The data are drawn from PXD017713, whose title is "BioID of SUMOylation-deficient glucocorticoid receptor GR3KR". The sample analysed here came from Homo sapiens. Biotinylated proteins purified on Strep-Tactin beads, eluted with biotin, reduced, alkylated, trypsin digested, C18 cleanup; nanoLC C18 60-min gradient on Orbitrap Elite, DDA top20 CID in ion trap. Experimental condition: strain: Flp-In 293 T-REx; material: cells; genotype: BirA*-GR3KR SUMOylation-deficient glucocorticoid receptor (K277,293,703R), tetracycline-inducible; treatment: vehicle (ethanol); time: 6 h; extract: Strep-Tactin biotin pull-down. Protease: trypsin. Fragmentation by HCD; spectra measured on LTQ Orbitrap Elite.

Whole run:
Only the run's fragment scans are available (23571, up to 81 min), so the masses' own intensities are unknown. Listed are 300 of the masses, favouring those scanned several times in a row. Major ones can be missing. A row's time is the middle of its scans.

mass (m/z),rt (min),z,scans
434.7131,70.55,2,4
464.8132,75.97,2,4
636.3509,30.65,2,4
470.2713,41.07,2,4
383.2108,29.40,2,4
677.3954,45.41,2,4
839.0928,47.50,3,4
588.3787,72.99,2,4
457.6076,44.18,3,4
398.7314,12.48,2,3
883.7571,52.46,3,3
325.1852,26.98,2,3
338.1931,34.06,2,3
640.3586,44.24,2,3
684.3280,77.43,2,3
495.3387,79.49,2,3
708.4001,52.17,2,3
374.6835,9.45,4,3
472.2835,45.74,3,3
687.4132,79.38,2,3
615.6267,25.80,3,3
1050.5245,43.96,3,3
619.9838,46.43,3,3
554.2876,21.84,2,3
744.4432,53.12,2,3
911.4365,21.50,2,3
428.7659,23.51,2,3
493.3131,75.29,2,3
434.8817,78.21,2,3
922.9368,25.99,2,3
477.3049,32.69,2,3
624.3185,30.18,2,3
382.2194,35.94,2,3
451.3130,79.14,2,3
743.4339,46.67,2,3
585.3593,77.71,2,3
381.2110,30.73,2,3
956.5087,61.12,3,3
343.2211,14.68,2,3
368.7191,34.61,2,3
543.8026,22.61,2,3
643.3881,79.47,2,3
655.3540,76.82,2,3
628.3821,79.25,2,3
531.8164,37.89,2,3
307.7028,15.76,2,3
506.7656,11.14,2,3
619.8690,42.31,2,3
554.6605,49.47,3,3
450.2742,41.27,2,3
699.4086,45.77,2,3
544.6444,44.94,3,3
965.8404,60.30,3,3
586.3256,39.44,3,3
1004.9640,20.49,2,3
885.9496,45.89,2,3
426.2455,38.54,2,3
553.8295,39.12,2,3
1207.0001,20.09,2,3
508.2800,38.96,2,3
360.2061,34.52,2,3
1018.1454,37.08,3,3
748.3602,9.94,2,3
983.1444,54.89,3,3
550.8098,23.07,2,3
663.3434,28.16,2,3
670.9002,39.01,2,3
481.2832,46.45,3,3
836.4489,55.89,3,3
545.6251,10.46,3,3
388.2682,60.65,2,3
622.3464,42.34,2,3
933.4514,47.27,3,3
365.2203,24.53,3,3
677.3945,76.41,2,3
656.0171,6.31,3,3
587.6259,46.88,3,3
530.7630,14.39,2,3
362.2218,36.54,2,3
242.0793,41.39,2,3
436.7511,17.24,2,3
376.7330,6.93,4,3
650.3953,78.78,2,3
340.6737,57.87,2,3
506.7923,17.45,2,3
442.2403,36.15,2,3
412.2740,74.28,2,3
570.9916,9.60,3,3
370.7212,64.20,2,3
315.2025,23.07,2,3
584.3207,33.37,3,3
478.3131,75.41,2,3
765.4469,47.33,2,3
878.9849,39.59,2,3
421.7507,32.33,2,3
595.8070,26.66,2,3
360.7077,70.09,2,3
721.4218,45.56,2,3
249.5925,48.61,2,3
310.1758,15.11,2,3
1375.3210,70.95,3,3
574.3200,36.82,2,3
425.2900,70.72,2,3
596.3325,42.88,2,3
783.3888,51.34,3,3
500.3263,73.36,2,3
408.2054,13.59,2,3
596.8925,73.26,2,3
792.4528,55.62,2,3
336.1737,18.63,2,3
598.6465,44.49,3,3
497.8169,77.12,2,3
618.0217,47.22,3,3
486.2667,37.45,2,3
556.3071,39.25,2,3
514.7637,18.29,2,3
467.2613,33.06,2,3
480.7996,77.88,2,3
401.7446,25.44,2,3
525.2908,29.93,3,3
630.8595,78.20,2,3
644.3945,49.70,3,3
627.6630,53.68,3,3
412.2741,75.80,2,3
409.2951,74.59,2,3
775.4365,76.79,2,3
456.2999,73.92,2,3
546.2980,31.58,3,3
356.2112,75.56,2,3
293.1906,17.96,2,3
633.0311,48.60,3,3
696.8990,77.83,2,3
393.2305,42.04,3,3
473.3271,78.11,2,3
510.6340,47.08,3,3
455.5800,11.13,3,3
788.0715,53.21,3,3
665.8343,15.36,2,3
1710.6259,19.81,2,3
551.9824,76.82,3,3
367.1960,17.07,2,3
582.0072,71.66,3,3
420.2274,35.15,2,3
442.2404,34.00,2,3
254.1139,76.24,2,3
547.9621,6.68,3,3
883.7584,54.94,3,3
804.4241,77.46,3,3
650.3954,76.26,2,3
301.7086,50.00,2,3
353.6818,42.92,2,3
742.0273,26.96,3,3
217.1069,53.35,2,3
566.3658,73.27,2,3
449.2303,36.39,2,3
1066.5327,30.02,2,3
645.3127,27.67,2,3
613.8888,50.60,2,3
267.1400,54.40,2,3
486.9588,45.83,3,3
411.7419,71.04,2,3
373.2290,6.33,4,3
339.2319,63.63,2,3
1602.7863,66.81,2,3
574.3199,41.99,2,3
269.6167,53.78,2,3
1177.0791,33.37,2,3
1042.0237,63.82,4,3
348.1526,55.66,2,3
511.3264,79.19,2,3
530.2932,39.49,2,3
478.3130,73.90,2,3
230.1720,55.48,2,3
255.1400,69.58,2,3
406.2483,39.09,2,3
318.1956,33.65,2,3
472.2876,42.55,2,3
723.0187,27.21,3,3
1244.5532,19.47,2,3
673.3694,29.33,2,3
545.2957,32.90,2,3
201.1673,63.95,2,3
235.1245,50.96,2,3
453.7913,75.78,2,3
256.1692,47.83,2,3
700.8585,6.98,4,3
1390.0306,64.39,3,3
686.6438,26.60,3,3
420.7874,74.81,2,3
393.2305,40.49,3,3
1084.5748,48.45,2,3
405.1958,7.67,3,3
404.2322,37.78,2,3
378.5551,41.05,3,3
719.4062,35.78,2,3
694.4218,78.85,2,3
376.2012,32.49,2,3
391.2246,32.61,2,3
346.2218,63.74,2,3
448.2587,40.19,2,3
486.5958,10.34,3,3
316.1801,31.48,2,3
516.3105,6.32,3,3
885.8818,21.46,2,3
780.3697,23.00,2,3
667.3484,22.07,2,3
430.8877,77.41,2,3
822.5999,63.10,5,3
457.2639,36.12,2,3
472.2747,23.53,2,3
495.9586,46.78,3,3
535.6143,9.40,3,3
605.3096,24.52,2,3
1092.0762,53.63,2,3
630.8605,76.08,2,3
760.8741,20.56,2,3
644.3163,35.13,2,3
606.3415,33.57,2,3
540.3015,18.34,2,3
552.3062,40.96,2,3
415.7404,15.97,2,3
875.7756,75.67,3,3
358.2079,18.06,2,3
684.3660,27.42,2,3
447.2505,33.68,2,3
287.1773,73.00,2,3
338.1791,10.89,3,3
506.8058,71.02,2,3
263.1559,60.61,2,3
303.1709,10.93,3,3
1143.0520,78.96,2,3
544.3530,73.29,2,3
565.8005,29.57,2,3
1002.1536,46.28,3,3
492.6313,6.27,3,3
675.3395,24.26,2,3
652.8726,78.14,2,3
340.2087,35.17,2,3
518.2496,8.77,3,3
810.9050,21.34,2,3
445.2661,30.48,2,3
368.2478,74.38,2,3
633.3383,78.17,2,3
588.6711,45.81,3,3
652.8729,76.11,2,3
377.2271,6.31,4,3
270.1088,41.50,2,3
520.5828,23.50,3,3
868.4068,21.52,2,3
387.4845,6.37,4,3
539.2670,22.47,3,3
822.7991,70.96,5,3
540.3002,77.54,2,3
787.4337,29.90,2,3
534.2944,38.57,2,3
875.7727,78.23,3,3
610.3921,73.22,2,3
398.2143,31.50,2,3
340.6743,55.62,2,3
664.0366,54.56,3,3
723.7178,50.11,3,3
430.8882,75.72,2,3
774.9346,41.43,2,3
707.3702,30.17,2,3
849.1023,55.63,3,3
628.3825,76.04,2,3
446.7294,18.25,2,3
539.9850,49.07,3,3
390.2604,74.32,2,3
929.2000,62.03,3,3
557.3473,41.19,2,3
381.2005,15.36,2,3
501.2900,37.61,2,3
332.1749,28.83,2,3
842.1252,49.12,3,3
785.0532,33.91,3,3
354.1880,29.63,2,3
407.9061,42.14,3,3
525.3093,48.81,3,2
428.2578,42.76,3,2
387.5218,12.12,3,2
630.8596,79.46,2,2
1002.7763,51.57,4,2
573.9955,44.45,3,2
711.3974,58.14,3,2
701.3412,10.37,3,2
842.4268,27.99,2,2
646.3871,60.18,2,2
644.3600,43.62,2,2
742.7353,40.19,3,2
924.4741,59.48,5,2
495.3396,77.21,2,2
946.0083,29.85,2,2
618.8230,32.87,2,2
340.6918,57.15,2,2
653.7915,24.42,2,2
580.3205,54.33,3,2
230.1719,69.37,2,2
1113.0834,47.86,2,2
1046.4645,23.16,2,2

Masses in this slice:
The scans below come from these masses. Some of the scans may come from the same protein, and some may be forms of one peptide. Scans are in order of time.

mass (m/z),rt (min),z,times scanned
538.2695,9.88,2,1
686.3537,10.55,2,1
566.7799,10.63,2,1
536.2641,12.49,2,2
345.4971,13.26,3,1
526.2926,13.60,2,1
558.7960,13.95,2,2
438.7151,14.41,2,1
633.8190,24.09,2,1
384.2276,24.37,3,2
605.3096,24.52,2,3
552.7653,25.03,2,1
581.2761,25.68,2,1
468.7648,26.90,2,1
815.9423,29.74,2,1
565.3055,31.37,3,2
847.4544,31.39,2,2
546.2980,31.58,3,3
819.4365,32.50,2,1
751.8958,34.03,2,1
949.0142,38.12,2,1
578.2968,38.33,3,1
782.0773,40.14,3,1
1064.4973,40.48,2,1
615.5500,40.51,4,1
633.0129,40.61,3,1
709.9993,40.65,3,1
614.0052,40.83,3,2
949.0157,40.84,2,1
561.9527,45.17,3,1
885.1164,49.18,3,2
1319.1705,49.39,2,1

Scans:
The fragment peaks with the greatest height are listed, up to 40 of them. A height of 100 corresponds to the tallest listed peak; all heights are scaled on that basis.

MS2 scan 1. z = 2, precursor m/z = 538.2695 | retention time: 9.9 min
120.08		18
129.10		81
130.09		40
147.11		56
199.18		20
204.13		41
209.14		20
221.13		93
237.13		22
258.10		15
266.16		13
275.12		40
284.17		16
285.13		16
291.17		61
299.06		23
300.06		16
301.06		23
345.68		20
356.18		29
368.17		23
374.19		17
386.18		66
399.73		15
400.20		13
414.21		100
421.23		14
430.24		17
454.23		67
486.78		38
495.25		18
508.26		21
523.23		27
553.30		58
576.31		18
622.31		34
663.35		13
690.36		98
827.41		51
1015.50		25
Explained peaks: 120.08 = imm. F, 129.10 = y1-H2O, 130.09 = y1-NH3, 147.11 = y1, 204.13 = y2, 209.14 = HV-CO internal, 221.13 = a2, 237.13 = HV internal, 275.12 = HH internal, 285.13 = FH internal, 291.17 = y3, 345.68 = y6++, 368.17 = b3-H2O, 374.19 = HHV internal, 386.18 = b3, 400.20 = HVY internal, 414.21 = y7++, 454.23 = y4, 553.30 = y5, 622.31 = b5, 690.36 = y6, 827.41 = y7
Shortlist:
1. TFHHVYSGK, very strong
Protein: Nucleolar RNA helicase 2 (DDX21, Q9NR30)

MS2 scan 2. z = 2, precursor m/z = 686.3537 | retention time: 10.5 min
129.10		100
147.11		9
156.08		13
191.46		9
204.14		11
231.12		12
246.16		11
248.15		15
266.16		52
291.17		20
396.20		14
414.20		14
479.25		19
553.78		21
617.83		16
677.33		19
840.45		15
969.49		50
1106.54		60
Explained peaks: 129.10 = y1-H2O, 147.11 = y1, 204.14 = y2, 248.15 = b2-H2O, 266.16 = b2, 291.17 = y3, 479.25 = y5, 553.78 = y10++, 617.83 = y11++, 840.45 = y8, 969.49 = y9, 1106.54 = y10
Shortlist:
1. HKHETFITSSGK, very strong
Protein: Protein virilizer homolog (VIRMA, Q69YN4)

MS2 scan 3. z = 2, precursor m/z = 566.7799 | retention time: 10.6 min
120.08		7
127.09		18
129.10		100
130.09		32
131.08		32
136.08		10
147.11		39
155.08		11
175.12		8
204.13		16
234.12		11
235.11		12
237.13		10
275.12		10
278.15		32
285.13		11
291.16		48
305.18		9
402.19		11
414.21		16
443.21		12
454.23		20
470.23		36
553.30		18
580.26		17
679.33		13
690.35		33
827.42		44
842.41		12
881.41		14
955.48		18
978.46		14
Compared with scan 1, the neutral mass is about 57.02 Da heavier. Shared peaks include scan 1's y1, y2, y3, y4, y5, y6, y7 and y7++. Moved by the same mass: that scan's b3 to 443.21, b5 to 679.33.
Explained peaks: 120.08 = imm. F, 129.10 = y1-H2O, 130.09 = y1-NH3, 131.08 = a1, 136.08 = imm. Y, 147.11 = y1, 204.13 = y2, 237.13 = HV internal, 275.12 = HH internal, 278.15 = a2, 285.13 = FH internal, 291.16 = y3, 414.21 = y7++, 443.21 = b3, 454.23 = y4, 553.30 = y5, 580.26 = b4, 679.33 = b5, 690.35 = y6, 827.42 = y7, 842.41 = b6
Shortlist:
1. [+57.0215]-TFHHVYSGK, moderate
Protein: Nucleolar RNA helicase 2 (DDX21, Q9NR30), if the peptide is right

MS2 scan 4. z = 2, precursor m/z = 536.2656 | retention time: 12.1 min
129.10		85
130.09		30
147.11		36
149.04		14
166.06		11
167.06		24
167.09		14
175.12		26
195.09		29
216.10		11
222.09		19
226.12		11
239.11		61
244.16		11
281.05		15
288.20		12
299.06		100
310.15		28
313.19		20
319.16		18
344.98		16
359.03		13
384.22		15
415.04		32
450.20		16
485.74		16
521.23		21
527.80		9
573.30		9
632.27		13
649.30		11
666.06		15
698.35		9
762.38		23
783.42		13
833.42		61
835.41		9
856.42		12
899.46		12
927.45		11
Explained peaks: 129.10 = y1-H2O, 130.09 = y1-NH3, 147.11 = y1, 239.11 = b2, 310.15 = b3, 313.19 = AIQ internal, 319.16 = y3, 384.22 = AIQA internal, 450.20 = y4, 485.74 = y9++, 521.23 = y5, 632.27 = y6-NH3, 649.30 = y6, 762.38 = y7, 833.42 = y8
Shortlist:
1. THAIQAMGDK, very strong
Protein: Propionyl-CoA carboxylase alpha chain, mitochondrial (PCCA, P05165)

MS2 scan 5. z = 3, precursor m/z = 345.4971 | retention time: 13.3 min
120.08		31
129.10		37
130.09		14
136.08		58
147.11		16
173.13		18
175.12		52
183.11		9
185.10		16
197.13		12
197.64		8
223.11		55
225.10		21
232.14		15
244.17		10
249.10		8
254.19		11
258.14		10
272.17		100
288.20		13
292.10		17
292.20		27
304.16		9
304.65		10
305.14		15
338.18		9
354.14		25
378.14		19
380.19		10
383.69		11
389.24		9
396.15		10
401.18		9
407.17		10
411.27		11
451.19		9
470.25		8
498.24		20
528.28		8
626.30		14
Explained peaks: 129.10 = y1-H2O, 130.09 = y1-NH3, 136.08 = imm. Y, 147.11 = y1, 223.11 = a2, 258.14 = y2-H2O, 378.14 = EEH-H2O internal, 380.19 = EHL internal, 383.69 = y6-H2O++, 389.24 = y3, 396.15 = EEH internal
Shortlist:
1. SYEEHLEK, strong
Protein: Small ribosomal subunit protein uS15m (MRPS15, P82914)

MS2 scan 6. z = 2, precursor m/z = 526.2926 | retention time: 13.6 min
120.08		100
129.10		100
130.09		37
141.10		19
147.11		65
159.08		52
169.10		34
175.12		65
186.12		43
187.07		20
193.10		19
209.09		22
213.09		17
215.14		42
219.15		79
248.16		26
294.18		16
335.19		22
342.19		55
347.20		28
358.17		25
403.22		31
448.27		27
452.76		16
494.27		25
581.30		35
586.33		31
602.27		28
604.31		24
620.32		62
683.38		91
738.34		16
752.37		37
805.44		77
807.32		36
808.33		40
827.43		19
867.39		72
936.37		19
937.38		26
Explained peaks: 120.08 = imm. F, 129.10 = y1-H2O, 130.09 = y1-NH3, 147.11 = y1, 219.15 = a2, 248.16 = y2, 335.19 = y3, 403.22 = y7++, 448.27 = y4, 452.76 = y8++, 604.31 = b5, 620.32 = y6, 805.44 = y7
Shortlist:
1. FVK[+57.0215]GDISTK, moderate
Protein: Propionyl-CoA carboxylase alpha chain, mitochondrial (PCCA, P05165), if the peptide is right

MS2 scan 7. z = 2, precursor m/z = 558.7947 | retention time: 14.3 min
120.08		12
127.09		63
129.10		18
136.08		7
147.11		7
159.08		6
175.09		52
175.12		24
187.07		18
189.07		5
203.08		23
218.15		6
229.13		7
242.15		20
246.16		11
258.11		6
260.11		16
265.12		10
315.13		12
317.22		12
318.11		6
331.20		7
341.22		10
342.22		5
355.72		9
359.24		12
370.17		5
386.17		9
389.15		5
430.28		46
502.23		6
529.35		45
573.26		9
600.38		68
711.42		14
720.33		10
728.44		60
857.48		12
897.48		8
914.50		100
Explained peaks: 159.08 = GE-CO internal, 175.09 = a2, 175.12 = y1, 187.07 = GE internal, 189.07 = MG internal, 203.08 = b2, 229.13 = y2-NH3, 242.15 = AVA internal, 246.16 = y2, 258.11 = EQ internal, 260.11 = b3, 315.13 = GEQ internal, 318.11 = MGE internal, 342.22 = y3-NH3, 359.24 = y3, 386.17 = GEQA internal, 389.15 = b4, 430.28 = y4, 529.35 = y5, 600.38 = y6, 711.42 = y7-NH3, 728.44 = y7, 857.48 = y8, 897.48 = y9-NH3, 914.50 = y9
Shortlist:
1. AMGEQAVALAR, very strong
Protein: Propionyl-CoA carboxylase alpha chain, mitochondrial (PCCA, P05165)

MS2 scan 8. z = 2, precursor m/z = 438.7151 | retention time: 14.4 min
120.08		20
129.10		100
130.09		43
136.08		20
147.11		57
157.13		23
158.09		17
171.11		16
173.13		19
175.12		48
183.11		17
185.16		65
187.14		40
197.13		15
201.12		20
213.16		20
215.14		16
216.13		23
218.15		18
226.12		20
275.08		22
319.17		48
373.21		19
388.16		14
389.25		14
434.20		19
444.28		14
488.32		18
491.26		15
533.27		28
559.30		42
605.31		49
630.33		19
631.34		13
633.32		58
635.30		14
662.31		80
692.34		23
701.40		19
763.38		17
Explained peaks: 129.10 = y1-H2O, 130.09 = y1-NH3, 147.11 = y1, 201.12 = y2-NH3, 218.15 = y2, 491.26 = y4, 605.31 = y5
Shortlist:
1. DGVNC[+57.0215]LAK, very strong
Protein: DDB1- and CUL4-associated factor 13 (DCAF13, Q9NV06)
Probably mixed in: LVEVDSGR, 2+, precursor 437.73. Ions: 175.12 = y1, 213.16 = b2, 319.17 = y3, 434.20 = y4, 533.27 = y5, 662.31 = y6

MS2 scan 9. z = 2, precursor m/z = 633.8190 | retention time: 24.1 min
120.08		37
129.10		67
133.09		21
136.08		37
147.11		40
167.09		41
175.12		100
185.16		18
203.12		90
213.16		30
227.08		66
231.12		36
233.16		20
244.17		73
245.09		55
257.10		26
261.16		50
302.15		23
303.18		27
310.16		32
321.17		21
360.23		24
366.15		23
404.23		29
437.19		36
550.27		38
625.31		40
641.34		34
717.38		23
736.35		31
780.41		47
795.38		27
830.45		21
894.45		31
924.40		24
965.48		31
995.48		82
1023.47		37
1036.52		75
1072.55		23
Explained peaks: 167.09 = a1, 175.12 = y1, 366.15 = b3, 437.19 = b4, 550.27 = b5, 625.31 = precursor-NH3++, 717.38 = y5, 736.35 = b6, 830.45 = y6, 1072.55 = y9
Shortlist:
1. [+57.0215]-HGNALWLNER, very weak
2. H[+57.0215]GNALWLNER, very weak
These differ only in where the modification sits.
Protein: Propionyl-CoA carboxylase alpha chain, mitochondrial (PCCA, P05165), if the peptide is right

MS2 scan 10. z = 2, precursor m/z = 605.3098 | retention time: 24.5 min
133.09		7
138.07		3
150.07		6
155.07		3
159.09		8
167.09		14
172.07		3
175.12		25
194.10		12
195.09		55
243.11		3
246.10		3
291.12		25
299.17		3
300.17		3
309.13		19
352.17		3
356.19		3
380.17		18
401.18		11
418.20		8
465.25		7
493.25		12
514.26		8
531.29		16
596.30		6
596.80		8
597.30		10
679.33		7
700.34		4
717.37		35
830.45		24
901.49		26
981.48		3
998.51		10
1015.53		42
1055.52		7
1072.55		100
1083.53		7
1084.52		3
Explained peaks: 159.09 = imm. W, 167.09 = a2, 172.07 = GN internal, 175.12 = y1, 195.09 = b2, 243.11 = GNA internal, 291.12 = b3-H2O, 299.17 = NAL internal, 300.17 = LW internal, 309.13 = b3, 352.17 = a4, 356.19 = GNAL internal, 380.17 = b4, 401.18 = y3-NH3, 418.20 = y3, 465.25 = a5, 493.25 = b5, 514.26 = y4-NH3, 531.29 = y4, 596.30 = precursor-H2O++, 596.80 = precursor-NH3++, 597.30 = precursor-NH3++ 13C, 679.33 = b6, 700.34 = y5-NH3, 717.37 = y5, 830.45 = y6, 901.49 = y7, 998.51 = y8-NH3, 1015.53 = y8, 1055.52 = y9-NH3, 1072.55 = y9
Shortlist:
1. HGNALWLNER, very strong
Protein: Propionyl-CoA carboxylase alpha chain, mitochondrial (PCCA, P05165)

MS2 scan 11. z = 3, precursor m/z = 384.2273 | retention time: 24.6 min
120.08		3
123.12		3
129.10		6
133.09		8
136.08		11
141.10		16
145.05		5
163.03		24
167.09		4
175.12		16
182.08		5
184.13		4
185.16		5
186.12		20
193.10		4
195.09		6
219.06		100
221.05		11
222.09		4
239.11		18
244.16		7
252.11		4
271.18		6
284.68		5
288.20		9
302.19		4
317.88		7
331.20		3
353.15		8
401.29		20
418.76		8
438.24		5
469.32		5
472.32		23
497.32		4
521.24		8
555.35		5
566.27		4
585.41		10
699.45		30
Explained peaks: 175.12 = y1, 186.12 = a2, 271.18 = y2-NH3, 288.20 = y2, 353.15 = THN internal, 401.29 = y3, 418.76 = y7++, 472.32 = y4, 566.27 = b5, 585.41 = y5, 699.45 = y6
Shortlist:
1. [+57.0215]-GVTHNIALLR, moderate
Protein: Propionyl-CoA carboxylase alpha chain, mitochondrial (PCCA, P05165), if the peptide is right

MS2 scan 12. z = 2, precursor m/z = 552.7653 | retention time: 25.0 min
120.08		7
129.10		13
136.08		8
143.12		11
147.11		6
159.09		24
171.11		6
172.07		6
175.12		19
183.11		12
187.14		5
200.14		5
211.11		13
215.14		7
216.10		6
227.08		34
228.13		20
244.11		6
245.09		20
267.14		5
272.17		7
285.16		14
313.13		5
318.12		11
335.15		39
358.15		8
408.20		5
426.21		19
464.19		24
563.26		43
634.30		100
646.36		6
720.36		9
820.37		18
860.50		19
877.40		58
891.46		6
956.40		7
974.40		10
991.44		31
Explained peaks: 143.12 = AV-CO internal, 159.09 = imm. W, 171.11 = AV internal, 172.07 = NG internal, 175.12 = y1, 200.14 = a2, 211.11 = b2-NH3, 228.13 = b2, 244.11 = GW internal, 267.14 = b3-H2O, 285.16 = b3, 318.12 = y2-NH3, 335.15 = y2, 358.15 = NGW internal, 464.19 = y3, 563.26 = y4, 634.30 = y5, 820.37 = y6, 877.40 = y7, 991.44 = y8
Shortlist:
1. INGWAVEC[+57.0215]R, very strong
Protein: Propionyl-CoA carboxylase alpha chain, mitochondrial (PCCA, P05165)

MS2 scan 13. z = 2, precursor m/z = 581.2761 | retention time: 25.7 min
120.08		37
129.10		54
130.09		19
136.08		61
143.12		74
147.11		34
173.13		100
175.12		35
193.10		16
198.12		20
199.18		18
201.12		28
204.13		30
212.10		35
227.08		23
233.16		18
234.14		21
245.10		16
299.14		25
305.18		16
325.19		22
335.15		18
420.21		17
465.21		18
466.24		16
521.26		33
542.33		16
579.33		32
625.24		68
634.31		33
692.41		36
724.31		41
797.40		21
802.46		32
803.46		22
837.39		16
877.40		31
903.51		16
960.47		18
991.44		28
Against scan 12, this peptide measures about 57.02 Da heavier. Shared peaks include scan 12's y1, y2, y7 and y8.
Explained peaks: 143.12 = a1, 175.12 = y1, 335.15 = y2, 877.40 = y7, 991.44 = y8
Shortlist:
1. [+57.0215]-INGWAVEC[+57.0215]R, moderate
Protein: Propionyl-CoA carboxylase alpha chain, mitochondrial (PCCA, P05165), if the peptide is right

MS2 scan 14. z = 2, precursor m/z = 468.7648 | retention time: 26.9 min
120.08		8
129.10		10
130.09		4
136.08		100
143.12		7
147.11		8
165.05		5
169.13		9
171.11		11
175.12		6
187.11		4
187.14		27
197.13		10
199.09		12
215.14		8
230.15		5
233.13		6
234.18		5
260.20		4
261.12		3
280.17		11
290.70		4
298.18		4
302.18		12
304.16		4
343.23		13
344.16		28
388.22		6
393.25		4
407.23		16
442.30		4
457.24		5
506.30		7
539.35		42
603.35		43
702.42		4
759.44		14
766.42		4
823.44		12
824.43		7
Explained peaks: 129.10 = y1-H2O, 130.09 = y1-NH3, 136.08 = imm. Y, 143.12 = a2, 147.11 = y1, 169.13 = PV-CO internal, 171.11 = b2, 197.13 = PV internal, 233.13 = YP-CO internal, 260.20 = y2, 261.12 = YP internal, 302.18 = y5++, 343.23 = y3-CH4SO, 344.16 = PVM[+15.9949] internal, 407.23 = y3, 442.30 = y4-CH4SO, 506.30 = y4, 539.35 = y5-CH4SO, 603.35 = y5, 702.42 = y6-CH4SO, 759.44 = y7-CH4SO, 766.42 = y6, 823.44 = y7
Shortlist:
1. IGYPVM[+15.9949]IK, very strong
Protein: Propionyl-CoA carboxylase alpha chain, mitochondrial (PCCA, P05165) (or a close relative)

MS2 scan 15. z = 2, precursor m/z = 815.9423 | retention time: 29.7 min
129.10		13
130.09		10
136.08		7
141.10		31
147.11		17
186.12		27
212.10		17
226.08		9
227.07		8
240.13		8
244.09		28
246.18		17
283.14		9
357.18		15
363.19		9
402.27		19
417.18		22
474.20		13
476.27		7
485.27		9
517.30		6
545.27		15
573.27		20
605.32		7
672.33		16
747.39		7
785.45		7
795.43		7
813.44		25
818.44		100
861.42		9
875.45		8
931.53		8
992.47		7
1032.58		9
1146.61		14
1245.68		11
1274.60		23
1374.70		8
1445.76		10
Explained peaks: 129.10 = y1-H2O, 130.09 = y1-NH3, 147.11 = y1, 186.12 = b1, 240.13 = b2-NH3, 246.18 = y2, 402.27 = y4, 417.18 = PGFD internal, 474.20 = PGFDG internal, 485.27 = b4, 517.30 = y5, 573.27 = PGFDGV internal, 785.45 = a7, 795.43 = b7-H2O, 813.44 = b7, 818.44 = y8, 931.53 = y9, 1032.58 = y10, 1146.61 = y11, 1245.68 = y12, 1445.76 = y14
Shortlist:
1. [+57.0215]-KAEVNTIPGFDGVVK, strong
Protein: Propionyl-CoA carboxylase alpha chain, mitochondrial (PCCA, P05165)

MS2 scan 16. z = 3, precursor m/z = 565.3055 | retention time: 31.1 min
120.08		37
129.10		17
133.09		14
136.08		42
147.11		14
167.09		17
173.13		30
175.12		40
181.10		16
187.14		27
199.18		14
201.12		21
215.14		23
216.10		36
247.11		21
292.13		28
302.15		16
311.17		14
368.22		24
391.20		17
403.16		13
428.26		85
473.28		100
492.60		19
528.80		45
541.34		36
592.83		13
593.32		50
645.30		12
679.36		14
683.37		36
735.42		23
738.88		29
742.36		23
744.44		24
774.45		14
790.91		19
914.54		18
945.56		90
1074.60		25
Explained peaks: 136.08 = imm. Y, 173.13 = a2, 175.12 = y1, 201.12 = b2, 216.10 = SQ internal, 292.13 = QY internal, 311.17 = b3-H2O, 368.22 = y6++, 428.26 = y4, 473.28 = y8++, 528.80 = y9-H2O++, 541.34 = y5, 592.83 = y10-H2O++, 593.32 = y10-NH3++, 683.37 = y11++, 735.42 = y6, 738.88 = y12-NH3++, 790.91 = y13++, 945.56 = y8, 1074.60 = y9
Shortlist:
1. LSQYQEPLH[+57.0215]LPGVR, strong
Protein: Propionyl-CoA carboxylase alpha chain, mitochondrial (PCCA, P05165)

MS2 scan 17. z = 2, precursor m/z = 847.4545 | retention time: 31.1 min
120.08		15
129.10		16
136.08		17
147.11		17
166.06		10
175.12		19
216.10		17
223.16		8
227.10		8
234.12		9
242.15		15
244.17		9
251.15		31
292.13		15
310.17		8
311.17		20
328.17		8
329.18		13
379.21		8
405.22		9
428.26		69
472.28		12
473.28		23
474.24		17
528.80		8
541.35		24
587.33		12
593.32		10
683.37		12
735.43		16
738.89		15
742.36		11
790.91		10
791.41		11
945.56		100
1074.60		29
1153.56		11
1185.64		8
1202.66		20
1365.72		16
The same neutral mass as scan 16, in a different charge state and at about the same time. The peaks in common include that scan's y4, y5, y6, y8, y8++, y9, y11++ and y13++.
Explained peaks: 136.08 = imm. Y, 175.12 = y1, 216.10 = SQ internal, 227.10 = EP internal, 292.13 = QY internal, 311.17 = b3-H2O, 329.18 = b3, 405.22 = PLH[+57.0215] internal, 428.26 = y4, 473.28 = y8++, 474.24 = b4-H2O, 528.80 = y9-H2O++, 541.35 = y5, 593.32 = y10-NH3++, 683.37 = y11++, 735.43 = y6, 738.89 = y12-NH3++, 790.91 = y13++, 791.41 = y13++ 13C, 945.56 = y8, 1074.60 = y9, 1153.56 = b9, 1185.64 = y10-NH3, 1202.66 = y10, 1365.72 = y11
Shortlist:
1. LSQYQEPLH[+57.0215]LPGVR, strong
Protein: Propionyl-CoA carboxylase alpha chain, mitochondrial (PCCA, P05165)

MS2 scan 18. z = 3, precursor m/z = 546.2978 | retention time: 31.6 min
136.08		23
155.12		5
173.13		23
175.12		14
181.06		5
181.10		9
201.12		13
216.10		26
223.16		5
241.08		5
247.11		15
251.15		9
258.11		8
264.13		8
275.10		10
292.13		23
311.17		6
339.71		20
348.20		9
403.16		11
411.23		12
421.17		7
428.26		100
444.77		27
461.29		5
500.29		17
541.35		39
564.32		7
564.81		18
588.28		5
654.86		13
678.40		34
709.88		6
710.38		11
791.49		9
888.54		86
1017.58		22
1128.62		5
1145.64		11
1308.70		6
Relative to scan 17, the neutral mass is about 57.02 Da lighter. The peaks in common include that scan's y1, y4 and y5. Shifted by that mass, divided by the ion's charge: scan 17's y6 to 678.40, y8 to 888.54, y8++ to 444.77, y9 to 1017.58, y10 to 1145.64.
Explained peaks: 136.08 = imm. Y, 173.13 = a2, 175.12 = y1, 201.12 = b2, 216.10 = SQ internal, 223.16 = LH-CO internal, 251.15 = LH internal, 258.11 = QE internal, 264.13 = QY-CO internal, 292.13 = QY internal, 311.17 = b3-H2O, 339.71 = y6++, 348.20 = PLH internal, 403.16 = YQE-H2O internal, 411.23 = y4-NH3, 421.17 = YQE internal, 428.26 = y4, 444.77 = y8++, 461.29 = PLHL internal, 500.29 = y9-H2O++, 541.35 = y5, 564.32 = y10-H2O++, 564.81 = y10-NH3++, 654.86 = y11++, 678.40 = y6, 709.88 = y12-H2O++, 710.38 = y12-NH3++, 791.49 = y7, 888.54 = y8, 1017.58 = y9, 1128.62 = y10-NH3, 1145.64 = y10, 1308.70 = y11
Shortlist:
1. LSQYQEPLHLPGVR, very strong
Protein: Propionyl-CoA carboxylase alpha chain, mitochondrial (PCCA, P05165)

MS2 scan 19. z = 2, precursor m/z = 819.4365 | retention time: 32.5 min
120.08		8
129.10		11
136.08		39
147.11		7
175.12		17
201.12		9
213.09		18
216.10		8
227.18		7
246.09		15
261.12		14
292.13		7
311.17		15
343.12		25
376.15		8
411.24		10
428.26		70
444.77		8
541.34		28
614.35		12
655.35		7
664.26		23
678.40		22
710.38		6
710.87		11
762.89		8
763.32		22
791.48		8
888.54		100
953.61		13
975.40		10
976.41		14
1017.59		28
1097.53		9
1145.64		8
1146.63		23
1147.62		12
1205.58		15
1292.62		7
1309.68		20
Relative to scan 18, this peptide measures about 0.99 Da heavier. The peaks in common include scan 18's y1, y4, y5, y6, y7, y8, y8++ and y9. Moved by the same mass, divided by the ion's charge: that scan's y10 to 1146.63, y11 to 1309.68, y11++ to 655.35.
Explained peaks: 136.08 = imm. Y, 175.12 = y1, 201.12 = b2, 216.10 = SQ internal, 292.13 = QY internal, 311.17 = b3-H2O, 411.24 = y4-NH3, 428.26 = y4, 444.77 = y8++, 541.34 = y5, 655.35 = y11++, 678.40 = y6, 710.38 = y12-H2O++, 710.87 = y12-NH3++, 762.89 = y13++, 791.48 = y7, 888.54 = y8, 1017.59 = y9, 1097.53 = b9, 1146.63 = y10, 1309.68 = y11
Shortlist:
1. LSQYQ[+0.9840]EPLHLPGVR, very strong
Protein: Propionyl-CoA carboxylase alpha chain, mitochondrial (PCCA, P05165)

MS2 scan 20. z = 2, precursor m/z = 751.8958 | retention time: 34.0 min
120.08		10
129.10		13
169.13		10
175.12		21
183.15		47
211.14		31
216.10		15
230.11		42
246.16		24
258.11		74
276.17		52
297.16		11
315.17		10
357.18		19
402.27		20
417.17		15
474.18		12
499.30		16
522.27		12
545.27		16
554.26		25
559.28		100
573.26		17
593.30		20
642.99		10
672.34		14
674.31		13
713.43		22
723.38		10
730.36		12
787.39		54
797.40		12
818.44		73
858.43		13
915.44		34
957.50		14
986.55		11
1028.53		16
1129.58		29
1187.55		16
Explained peaks: 120.08 = imm. F, 129.10 = y1-H2O, 230.11 = a2, 258.11 = b2, 297.16 = VNT-H2O internal, 315.17 = VNT internal, 357.18 = b3, 402.27 = y4, 417.17 = PGFD internal, 554.26 = b5-H2O, 573.26 = PGFDGV internal, 818.44 = y8, 1129.58 = y11-NH3
Shortlist:
1. [+57.0215]-AEVNTIPGFDGVVK, weak
Protein: Propionyl-CoA carboxylase alpha chain, mitochondrial (PCCA, P05165), if the peptide is right

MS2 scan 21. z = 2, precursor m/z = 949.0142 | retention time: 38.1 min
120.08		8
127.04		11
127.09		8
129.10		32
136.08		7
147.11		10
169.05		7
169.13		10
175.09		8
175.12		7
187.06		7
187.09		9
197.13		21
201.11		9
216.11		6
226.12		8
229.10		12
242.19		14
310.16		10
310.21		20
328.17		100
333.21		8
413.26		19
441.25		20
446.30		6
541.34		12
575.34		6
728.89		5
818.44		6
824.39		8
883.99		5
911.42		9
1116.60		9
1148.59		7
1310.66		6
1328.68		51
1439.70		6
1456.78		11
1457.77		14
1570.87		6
Explained peaks: 129.10 = y1-H2O, 147.11 = y1, 169.13 = PV-CO internal, 197.13 = PV internal, 201.11 = a2, 229.10 = b2, 242.19 = IK internal, 310.16 = b3-H2O, 310.21 = PVI internal, 328.17 = b3, 333.21 = y3, 413.26 = a4, 441.25 = b4, 446.30 = y4, 728.89 = y12++, 818.44 = y6, 1116.60 = y9, 1310.66 = y11-H2O, 1328.68 = y11, 1456.78 = y12
Shortlist:
1. MPVIKPDIANWE[+57.0215]LSVK, weak
Protein: Propionyl-CoA carboxylase alpha chain, mitochondrial (PCCA, P05165), if the peptide is right

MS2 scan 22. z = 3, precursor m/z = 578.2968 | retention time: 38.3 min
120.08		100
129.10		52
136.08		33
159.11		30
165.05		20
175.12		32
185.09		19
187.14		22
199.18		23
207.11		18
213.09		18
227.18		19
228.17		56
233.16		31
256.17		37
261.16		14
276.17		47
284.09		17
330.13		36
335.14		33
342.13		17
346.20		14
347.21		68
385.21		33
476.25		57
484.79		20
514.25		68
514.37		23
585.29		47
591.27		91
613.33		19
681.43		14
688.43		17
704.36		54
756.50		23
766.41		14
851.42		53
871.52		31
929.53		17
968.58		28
Explained peaks: 120.08 = imm. F, 129.10 = a1, 175.12 = y1, 185.09 = PS internal, 228.17 = a2, 233.16 = IF-CO internal, 256.17 = b2, 261.16 = IF internal, 276.17 = y2, 330.13 = EEA internal, 385.21 = b3, 476.25 = y4, 514.25 = b4, 585.29 = b5, 591.27 = y5, 704.36 = y6, 851.42 = y7
Shortlist:
1. [+57.0215]-VVEEAPSIFLDAETR, moderate
Protein: Propionyl-CoA carboxylase alpha chain, mitochondrial (PCCA, P05165), if the peptide is right

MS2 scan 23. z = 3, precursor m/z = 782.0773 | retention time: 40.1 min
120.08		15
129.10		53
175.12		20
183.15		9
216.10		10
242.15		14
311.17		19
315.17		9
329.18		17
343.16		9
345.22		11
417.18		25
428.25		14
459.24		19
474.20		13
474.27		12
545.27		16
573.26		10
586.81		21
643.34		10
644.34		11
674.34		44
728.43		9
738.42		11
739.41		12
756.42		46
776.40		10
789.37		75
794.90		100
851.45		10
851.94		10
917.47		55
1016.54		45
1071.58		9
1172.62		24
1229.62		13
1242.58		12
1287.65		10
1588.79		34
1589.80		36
Explained peaks: 120.08 = imm. F, 175.12 = y1, 216.10 = NT internal, 311.17 = b3-H2O, 315.17 = VNT internal, 329.18 = b3, 343.16 = EVN internal, 345.22 = y3, 417.18 = PGFD internal, 428.25 = b4, 459.24 = y8++, 474.20 = PGFDG internal, 474.27 = y4, 573.26 = PGFDGV internal, 586.81 = y11++, 643.34 = b6, 674.34 = y6, 728.43 = a7, 738.42 = b7-H2O, 739.41 = b7-NH3, 756.42 = b7, 776.40 = precursor-NH3+++, 789.37 = y7, 794.90 = y15++, 851.45 = y16++, 917.47 = y8, 1016.54 = y9, 1172.62 = y11, 1229.62 = b12, 1287.65 = y12, 1588.79 = y15, 1589.80 = y15 13C
Shortlist:
1. KAEVNTIPGFDGVVKDAEEAVR, very strong
Protein: Propionyl-CoA carboxylase alpha chain, mitochondrial (PCCA, P05165)

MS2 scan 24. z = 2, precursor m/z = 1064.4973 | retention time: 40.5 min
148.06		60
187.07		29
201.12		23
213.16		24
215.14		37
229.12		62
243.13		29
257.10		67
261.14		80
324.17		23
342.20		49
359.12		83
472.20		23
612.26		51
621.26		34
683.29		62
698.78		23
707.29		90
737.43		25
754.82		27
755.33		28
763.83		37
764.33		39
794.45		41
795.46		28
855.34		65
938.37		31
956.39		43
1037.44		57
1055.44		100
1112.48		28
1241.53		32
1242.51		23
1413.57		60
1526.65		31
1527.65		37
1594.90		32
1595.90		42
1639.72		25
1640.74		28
Explained peaks: 148.06 = y1, 187.07 = GE internal, 201.12 = TV internal, 213.16 = LV internal, 229.12 = DL internal, 243.13 = y2-H2O, 261.14 = y2, 324.17 = b3, 342.20 = DLL internal, 359.12 = GEGD internal, 612.26 = b5, 621.26 = b12++, 683.29 = b6, 707.29 = b14++, 754.82 = b15-H2O++, 755.33 = b15-H2O++ 13C, 763.83 = b15++, 764.33 = b15++ 13C, 855.34 = b8, 938.37 = b9-H2O, 956.39 = b9, 1037.44 = b10-H2O, 1112.48 = b11, 1241.53 = b12, 1413.57 = b14, 1526.65 = b15, 1527.65 = b15 13C, 1639.72 = b16, 1640.74 = b16 13C
Shortlist:
1. SVHC[+57.0215]QAGDTVGEGDLLVELE, very strong
Protein: Propionyl-CoA carboxylase alpha chain, mitochondrial (PCCA, P05165)

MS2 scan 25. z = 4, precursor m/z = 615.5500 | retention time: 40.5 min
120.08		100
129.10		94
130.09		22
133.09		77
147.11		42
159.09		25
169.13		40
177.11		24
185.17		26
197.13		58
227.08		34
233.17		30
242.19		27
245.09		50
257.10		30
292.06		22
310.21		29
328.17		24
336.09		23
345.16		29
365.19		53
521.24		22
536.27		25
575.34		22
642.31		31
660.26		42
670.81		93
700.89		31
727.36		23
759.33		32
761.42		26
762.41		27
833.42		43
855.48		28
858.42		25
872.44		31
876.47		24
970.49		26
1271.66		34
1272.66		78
Explained peaks: 120.08 = imm. F, 129.10 = y1-H2O, 130.09 = y1-NH3, 147.11 = y1, 345.16 = b3, 521.24 = y5, 536.27 = y10++, 642.31 = y12++, 660.26 = b6, 670.81 = y13++, 727.36 = y14++, 759.33 = b7, 833.42 = y8, 858.42 = b8, 970.49 = y9
Shortlist:
1. C[+57.0215]LAAEDVVFIGPDTHAIQAMGDK with an M+1 precursor, very strong
Protein: Propionyl-CoA carboxylase alpha chain, mitochondrial (PCCA, P05165)

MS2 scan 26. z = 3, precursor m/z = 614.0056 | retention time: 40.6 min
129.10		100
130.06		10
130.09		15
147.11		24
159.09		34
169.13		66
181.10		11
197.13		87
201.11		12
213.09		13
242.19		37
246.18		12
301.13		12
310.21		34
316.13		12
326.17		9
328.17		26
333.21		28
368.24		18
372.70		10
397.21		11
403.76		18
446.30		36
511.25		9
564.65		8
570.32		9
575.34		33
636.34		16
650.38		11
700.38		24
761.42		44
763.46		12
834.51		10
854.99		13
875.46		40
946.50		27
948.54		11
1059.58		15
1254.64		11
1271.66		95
Explained peaks: 129.10 = y1-H2O, 130.09 = y1-NH3, 147.11 = y1, 159.09 = imm. W, 169.13 = PV-CO internal, 197.13 = PV internal, 201.11 = a2, 213.09 = PD internal, 242.19 = IK internal, 246.18 = y2, 301.13 = NW internal, 310.21 = PVI internal, 316.13 = WE internal, 326.17 = PDI internal, 328.17 = b3, 333.21 = y3, 372.70 = y6-NH3++, 397.21 = PDIA internal, 446.30 = y4, 511.25 = PDIAN internal, 570.32 = y15+++, 575.34 = y5, 636.34 = y11++, 650.38 = PVIKPD internal, 700.38 = y12++, 761.42 = y6, 854.99 = y15++, 875.46 = y7, 946.50 = y8, 1059.58 = y9, 1254.64 = y11-NH3, 1271.66 = y11
Shortlist:
1. MPVIKPDIANWELSVK, very strong
Protein: Propionyl-CoA carboxylase alpha chain, mitochondrial (PCCA, P05165)

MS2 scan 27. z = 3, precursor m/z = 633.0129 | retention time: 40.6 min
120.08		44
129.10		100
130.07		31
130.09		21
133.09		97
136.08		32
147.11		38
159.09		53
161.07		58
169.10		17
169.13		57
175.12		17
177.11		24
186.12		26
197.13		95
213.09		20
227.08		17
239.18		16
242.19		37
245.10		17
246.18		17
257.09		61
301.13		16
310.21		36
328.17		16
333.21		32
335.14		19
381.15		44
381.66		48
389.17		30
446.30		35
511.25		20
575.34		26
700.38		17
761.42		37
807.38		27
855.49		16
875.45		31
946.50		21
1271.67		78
Against scan 26, the neutral mass is about 57.02 Da heavier. Shared peaks include scan 26's y3, y4, y5, y6, y7, y8, y11 and y12++.
Explained peaks: 129.10 = y1-H2O, 130.09 = y1-NH3, 147.11 = y1, 159.09 = imm. W, 161.07 = a1, 246.18 = y2, 310.21 = PVI internal, 333.21 = y3, 446.30 = y4, 511.25 = PDIAN internal, 575.34 = y5, 700.38 = y12++, 761.42 = y6, 875.45 = y7, 946.50 = y8, 1271.67 = y11
Shortlist:
1. [+57.0215]-MPVIKPDIANWELSVK, moderate
Protein: Propionyl-CoA carboxylase alpha chain, mitochondrial (PCCA, P05165), if the peptide is right

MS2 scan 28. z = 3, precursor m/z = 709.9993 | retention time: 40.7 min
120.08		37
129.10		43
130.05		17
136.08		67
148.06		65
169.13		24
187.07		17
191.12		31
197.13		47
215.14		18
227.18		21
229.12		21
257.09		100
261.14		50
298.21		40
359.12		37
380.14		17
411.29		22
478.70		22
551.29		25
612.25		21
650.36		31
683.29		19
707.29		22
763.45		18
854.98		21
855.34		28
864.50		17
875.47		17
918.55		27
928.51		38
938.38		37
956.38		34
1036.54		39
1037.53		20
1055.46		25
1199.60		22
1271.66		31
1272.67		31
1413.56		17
Same neutral mass as scan 24, at another charge and at about the same time. Shared peaks include scan 24's b5, b6, b8, b9, b14, b14++, y1 and y2.
Explained peaks: 130.05 = y1-H2O, 148.06 = y1, 261.14 = y2, 359.12 = GEGD internal, 478.70 = b9++, 612.25 = b5, 683.29 = b6, 707.29 = b14++, 855.34 = b8, 938.38 = b9-H2O, 956.38 = b9, 1055.46 = b10, 1413.56 = b14
Shortlist:
1. SVHC[+57.0215]QAGDTVGEGDLLVELE, strong
Protein: Propionyl-CoA carboxylase alpha chain, mitochondrial (PCCA, P05165)

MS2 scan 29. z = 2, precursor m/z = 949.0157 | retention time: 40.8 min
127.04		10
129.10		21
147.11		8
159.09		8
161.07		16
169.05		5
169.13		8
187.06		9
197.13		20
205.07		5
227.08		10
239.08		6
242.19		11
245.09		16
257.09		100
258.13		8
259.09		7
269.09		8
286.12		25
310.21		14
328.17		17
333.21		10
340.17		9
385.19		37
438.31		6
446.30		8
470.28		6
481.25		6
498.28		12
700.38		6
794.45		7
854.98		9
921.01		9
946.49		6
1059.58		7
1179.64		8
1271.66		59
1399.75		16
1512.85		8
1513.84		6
Relative to scan 26, the neutral mass is about 57.02 Da heavier. The peaks in common include scan 26's y1, y3, y4, y8, y9, y11, y12++ and y15++. Moved by the same mass: scan 26's b3 to 385.19.
Explained peaks: 129.10 = y1-H2O, 147.11 = y1, 159.09 = imm. W, 161.07 = a1, 169.13 = PV-CO internal, 197.13 = PV internal, 242.19 = IK internal, 258.13 = a2, 286.12 = b2, 310.21 = PVI internal, 333.21 = y3, 385.19 = b3, 438.31 = PVIK internal, 446.30 = y4, 470.28 = a4, 498.28 = b4, 700.38 = y12++, 854.98 = y15++, 946.49 = y8, 1059.58 = y9, 1271.66 = y11, 1399.75 = y12, 1512.85 = y13
Shortlist:
1. [+57.0215]-MPVIKPDIANWELSVK, strong
Protein: Propionyl-CoA carboxylase alpha chain, mitochondrial (PCCA, P05165)

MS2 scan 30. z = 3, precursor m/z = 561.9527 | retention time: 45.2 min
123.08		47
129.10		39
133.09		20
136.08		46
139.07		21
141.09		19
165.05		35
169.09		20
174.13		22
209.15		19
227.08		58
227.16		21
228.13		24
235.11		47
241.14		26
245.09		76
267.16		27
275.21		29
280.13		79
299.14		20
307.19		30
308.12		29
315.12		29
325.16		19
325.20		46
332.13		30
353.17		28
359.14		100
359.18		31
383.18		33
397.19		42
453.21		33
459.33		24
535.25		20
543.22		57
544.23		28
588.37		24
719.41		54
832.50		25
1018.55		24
Explained peaks: 129.10 = y1-H2O, 136.08 = imm. Y, 275.21 = y2, 280.13 = a2, 308.12 = b2, 332.13 = MEA internal, 459.33 = y4, 535.25 = b4, 588.37 = y5, 719.41 = y6, 832.50 = y7, 1018.55 = y9
Shortlist:
1. [+57.0215]-SYLNMDAIMEAIKK, moderate
Protein: Propionyl-CoA carboxylase alpha chain, mitochondrial (PCCA, P05165), if the peptide is right

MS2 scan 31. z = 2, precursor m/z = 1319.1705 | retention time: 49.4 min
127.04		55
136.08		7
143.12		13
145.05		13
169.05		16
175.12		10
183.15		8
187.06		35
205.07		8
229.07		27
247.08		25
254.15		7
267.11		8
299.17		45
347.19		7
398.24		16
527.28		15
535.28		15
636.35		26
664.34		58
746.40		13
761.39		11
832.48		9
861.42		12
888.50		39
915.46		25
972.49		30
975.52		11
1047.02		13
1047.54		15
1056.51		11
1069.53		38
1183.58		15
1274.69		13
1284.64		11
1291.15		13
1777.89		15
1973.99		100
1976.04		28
Explained peaks: 143.12 = a1, 175.12 = y1, 267.11 = EH internal, 299.17 = b2, 398.24 = b3, 527.28 = b4, 636.35 = a5, 664.34 = b5, 761.39 = b6, 888.50 = y7, 1047.02 = y18-H2O++, 1777.89 = y15, 1973.99 = y17
Shortlist:
1. [+57.0215]-LQVEHPVTEC[+57.0215]ITGLDLVQEMIR, weak
Protein: Propionyl-CoA carboxylase alpha chain, mitochondrial (PCCA, P05165), if the peptide is right

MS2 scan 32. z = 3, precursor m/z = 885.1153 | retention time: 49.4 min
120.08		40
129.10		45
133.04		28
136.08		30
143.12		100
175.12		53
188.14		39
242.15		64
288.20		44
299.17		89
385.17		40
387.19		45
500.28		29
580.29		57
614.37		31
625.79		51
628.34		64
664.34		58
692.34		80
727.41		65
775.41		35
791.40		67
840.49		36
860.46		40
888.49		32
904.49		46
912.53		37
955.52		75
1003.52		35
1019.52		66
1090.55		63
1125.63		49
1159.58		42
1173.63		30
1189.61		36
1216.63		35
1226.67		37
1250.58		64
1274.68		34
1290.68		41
Explained peaks: 133.04 = imm. C(cam), 143.12 = a1, 175.12 = y1, 288.20 = y2, 299.17 = b2, 387.19 = TGLD internal, 500.28 = y4-CH4SO, 625.79 = b10++, 628.34 = y5-CH4SO, 664.34 = b5, 692.34 = y5, 727.41 = y6-CH4SO, 791.40 = y6, 840.49 = y7-CH4SO, 860.46 = b7, 904.49 = y7, 955.52 = y8-CH4SO, 1019.52 = y8, 1090.55 = b9, 1189.61 = y10, 1226.67 = y11-CH4SO, 1250.58 = b10, 1290.68 = y11
Shortlist:
1. [+57.0215]-LQVEHPVTEC[+57.0215]ITGLDLVQEM[+15.9949]IR, weak
2. LQVEH[+57.0215]PVTEC[+57.0215]ITGLDLVQEM[+15.9949]IR, very weak
These differ only in where the modification sits.
Protein: Propionyl-CoA carboxylase alpha chain, mitochondrial (PCCA, P05165), if the peptide is right

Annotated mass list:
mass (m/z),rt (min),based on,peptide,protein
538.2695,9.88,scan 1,TFHHVYSGK,DDX21
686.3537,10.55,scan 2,HKHETFITSSGK,VIRMA
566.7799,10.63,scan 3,[+57.0215]-TFHHVYSGK (uncertain),"DDX21, if the peptide is right"
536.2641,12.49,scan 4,THAIQAMGDK,PCCA
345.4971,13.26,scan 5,SYEEHLEK,MRPS15
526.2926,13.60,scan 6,FVK[+57.0215]GDISTK (uncertain),"PCCA, if the peptide is right"
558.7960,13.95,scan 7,AMGEQAVALAR,PCCA
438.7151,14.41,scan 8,DGVNC[+57.0215]LAK,DCAF13
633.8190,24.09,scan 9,[+57.0215]-HGNALWLNER (only a guess),"PCCA, if the peptide is right"
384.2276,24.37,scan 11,[+57.0215]-GVTHNIALLR (uncertain),"PCCA, if the peptide is right"
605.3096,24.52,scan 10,HGNALWLNER,PCCA
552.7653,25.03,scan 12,INGWAVEC[+57.0215]R,PCCA
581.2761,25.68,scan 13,[+57.0215]-INGWAVEC[+57.0215]R (uncertain),"PCCA, if the peptide is right"
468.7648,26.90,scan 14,IGYPVM[+15.9949]IK,PCCA (or a close relative)
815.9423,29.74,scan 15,[+57.0215]-KAEVNTIPGFDGVVK,PCCA
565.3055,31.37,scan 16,LSQYQEPLH[+57.0215]LPGVR,PCCA
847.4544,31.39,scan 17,LSQYQEPLH[+57.0215]LPGVR,PCCA
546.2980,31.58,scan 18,LSQYQEPLHLPGVR,PCCA
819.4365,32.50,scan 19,LSQYQ[+0.9840]EPLHLPGVR,PCCA
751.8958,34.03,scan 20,[+57.0215]-AEVNTIPGFDGVVK (only a guess),"PCCA, if the peptide is right"
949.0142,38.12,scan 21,MPVIKPDIANWE[+57.0215]LSVK (uncertain),"PCCA, if the peptide is right"
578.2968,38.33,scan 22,[+57.0215]-VVEEAPSIFLDAETR (uncertain),"PCCA, if the peptide is right"
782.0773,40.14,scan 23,KAEVNTIPGFDGVVKDAEEAVR,PCCA
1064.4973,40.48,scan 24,SVHC[+57.0215]QAGDTVGEGDLLVELE,PCCA
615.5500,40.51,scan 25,C[+57.0215]LAAEDVVFIGPDTHAIQAMGDK with an M+1 precursor,PCCA
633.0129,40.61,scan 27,[+57.0215]-MPVIKPDIANWELSVK (uncertain),"PCCA, if the peptide is right"
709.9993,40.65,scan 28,SVHC[+57.0215]QAGDTVGEGDLLVELE,PCCA
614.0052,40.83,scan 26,MPVIKPDIANWELSVK,PCCA
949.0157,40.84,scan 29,[+57.0215]-MPVIKPDIANWELSVK,PCCA
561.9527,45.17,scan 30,[+57.0215]-SYLNMDAIMEAIKK (uncertain),"PCCA, if the peptide is right"
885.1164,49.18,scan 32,[+57.0215]-LQVEHPVTEC[+57.0215]ITGLDLVQEM[+15.9949]IR (uncertain),"PCCA, if the peptide is right"
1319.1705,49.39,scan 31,[+57.0215]-LQVEHPVTEC[+57.0215]ITGLDLVQEMIR (only a guess),"PCCA, if the peptide is right"

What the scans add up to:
- Scans 4, 7, 10, 12, 14, 15, 16, 17, 18, 19, 23, 24, 25, 26, 28 and 29: 11 peptides of Propionyl-CoA carboxylase alpha chain, mitochondrial (PCCA, P05165). These scans cover residues 155-177, 186-207, 212-219, 279-288, 315-325, 391-399, 417-430, 549-564 and 709-728 of its 728 residues. 1 of the peptides could also come from a close relative. Scans 6, 9, 11, 13, 20, 21, 22, 27, 30, 31 and 32 may belong here too.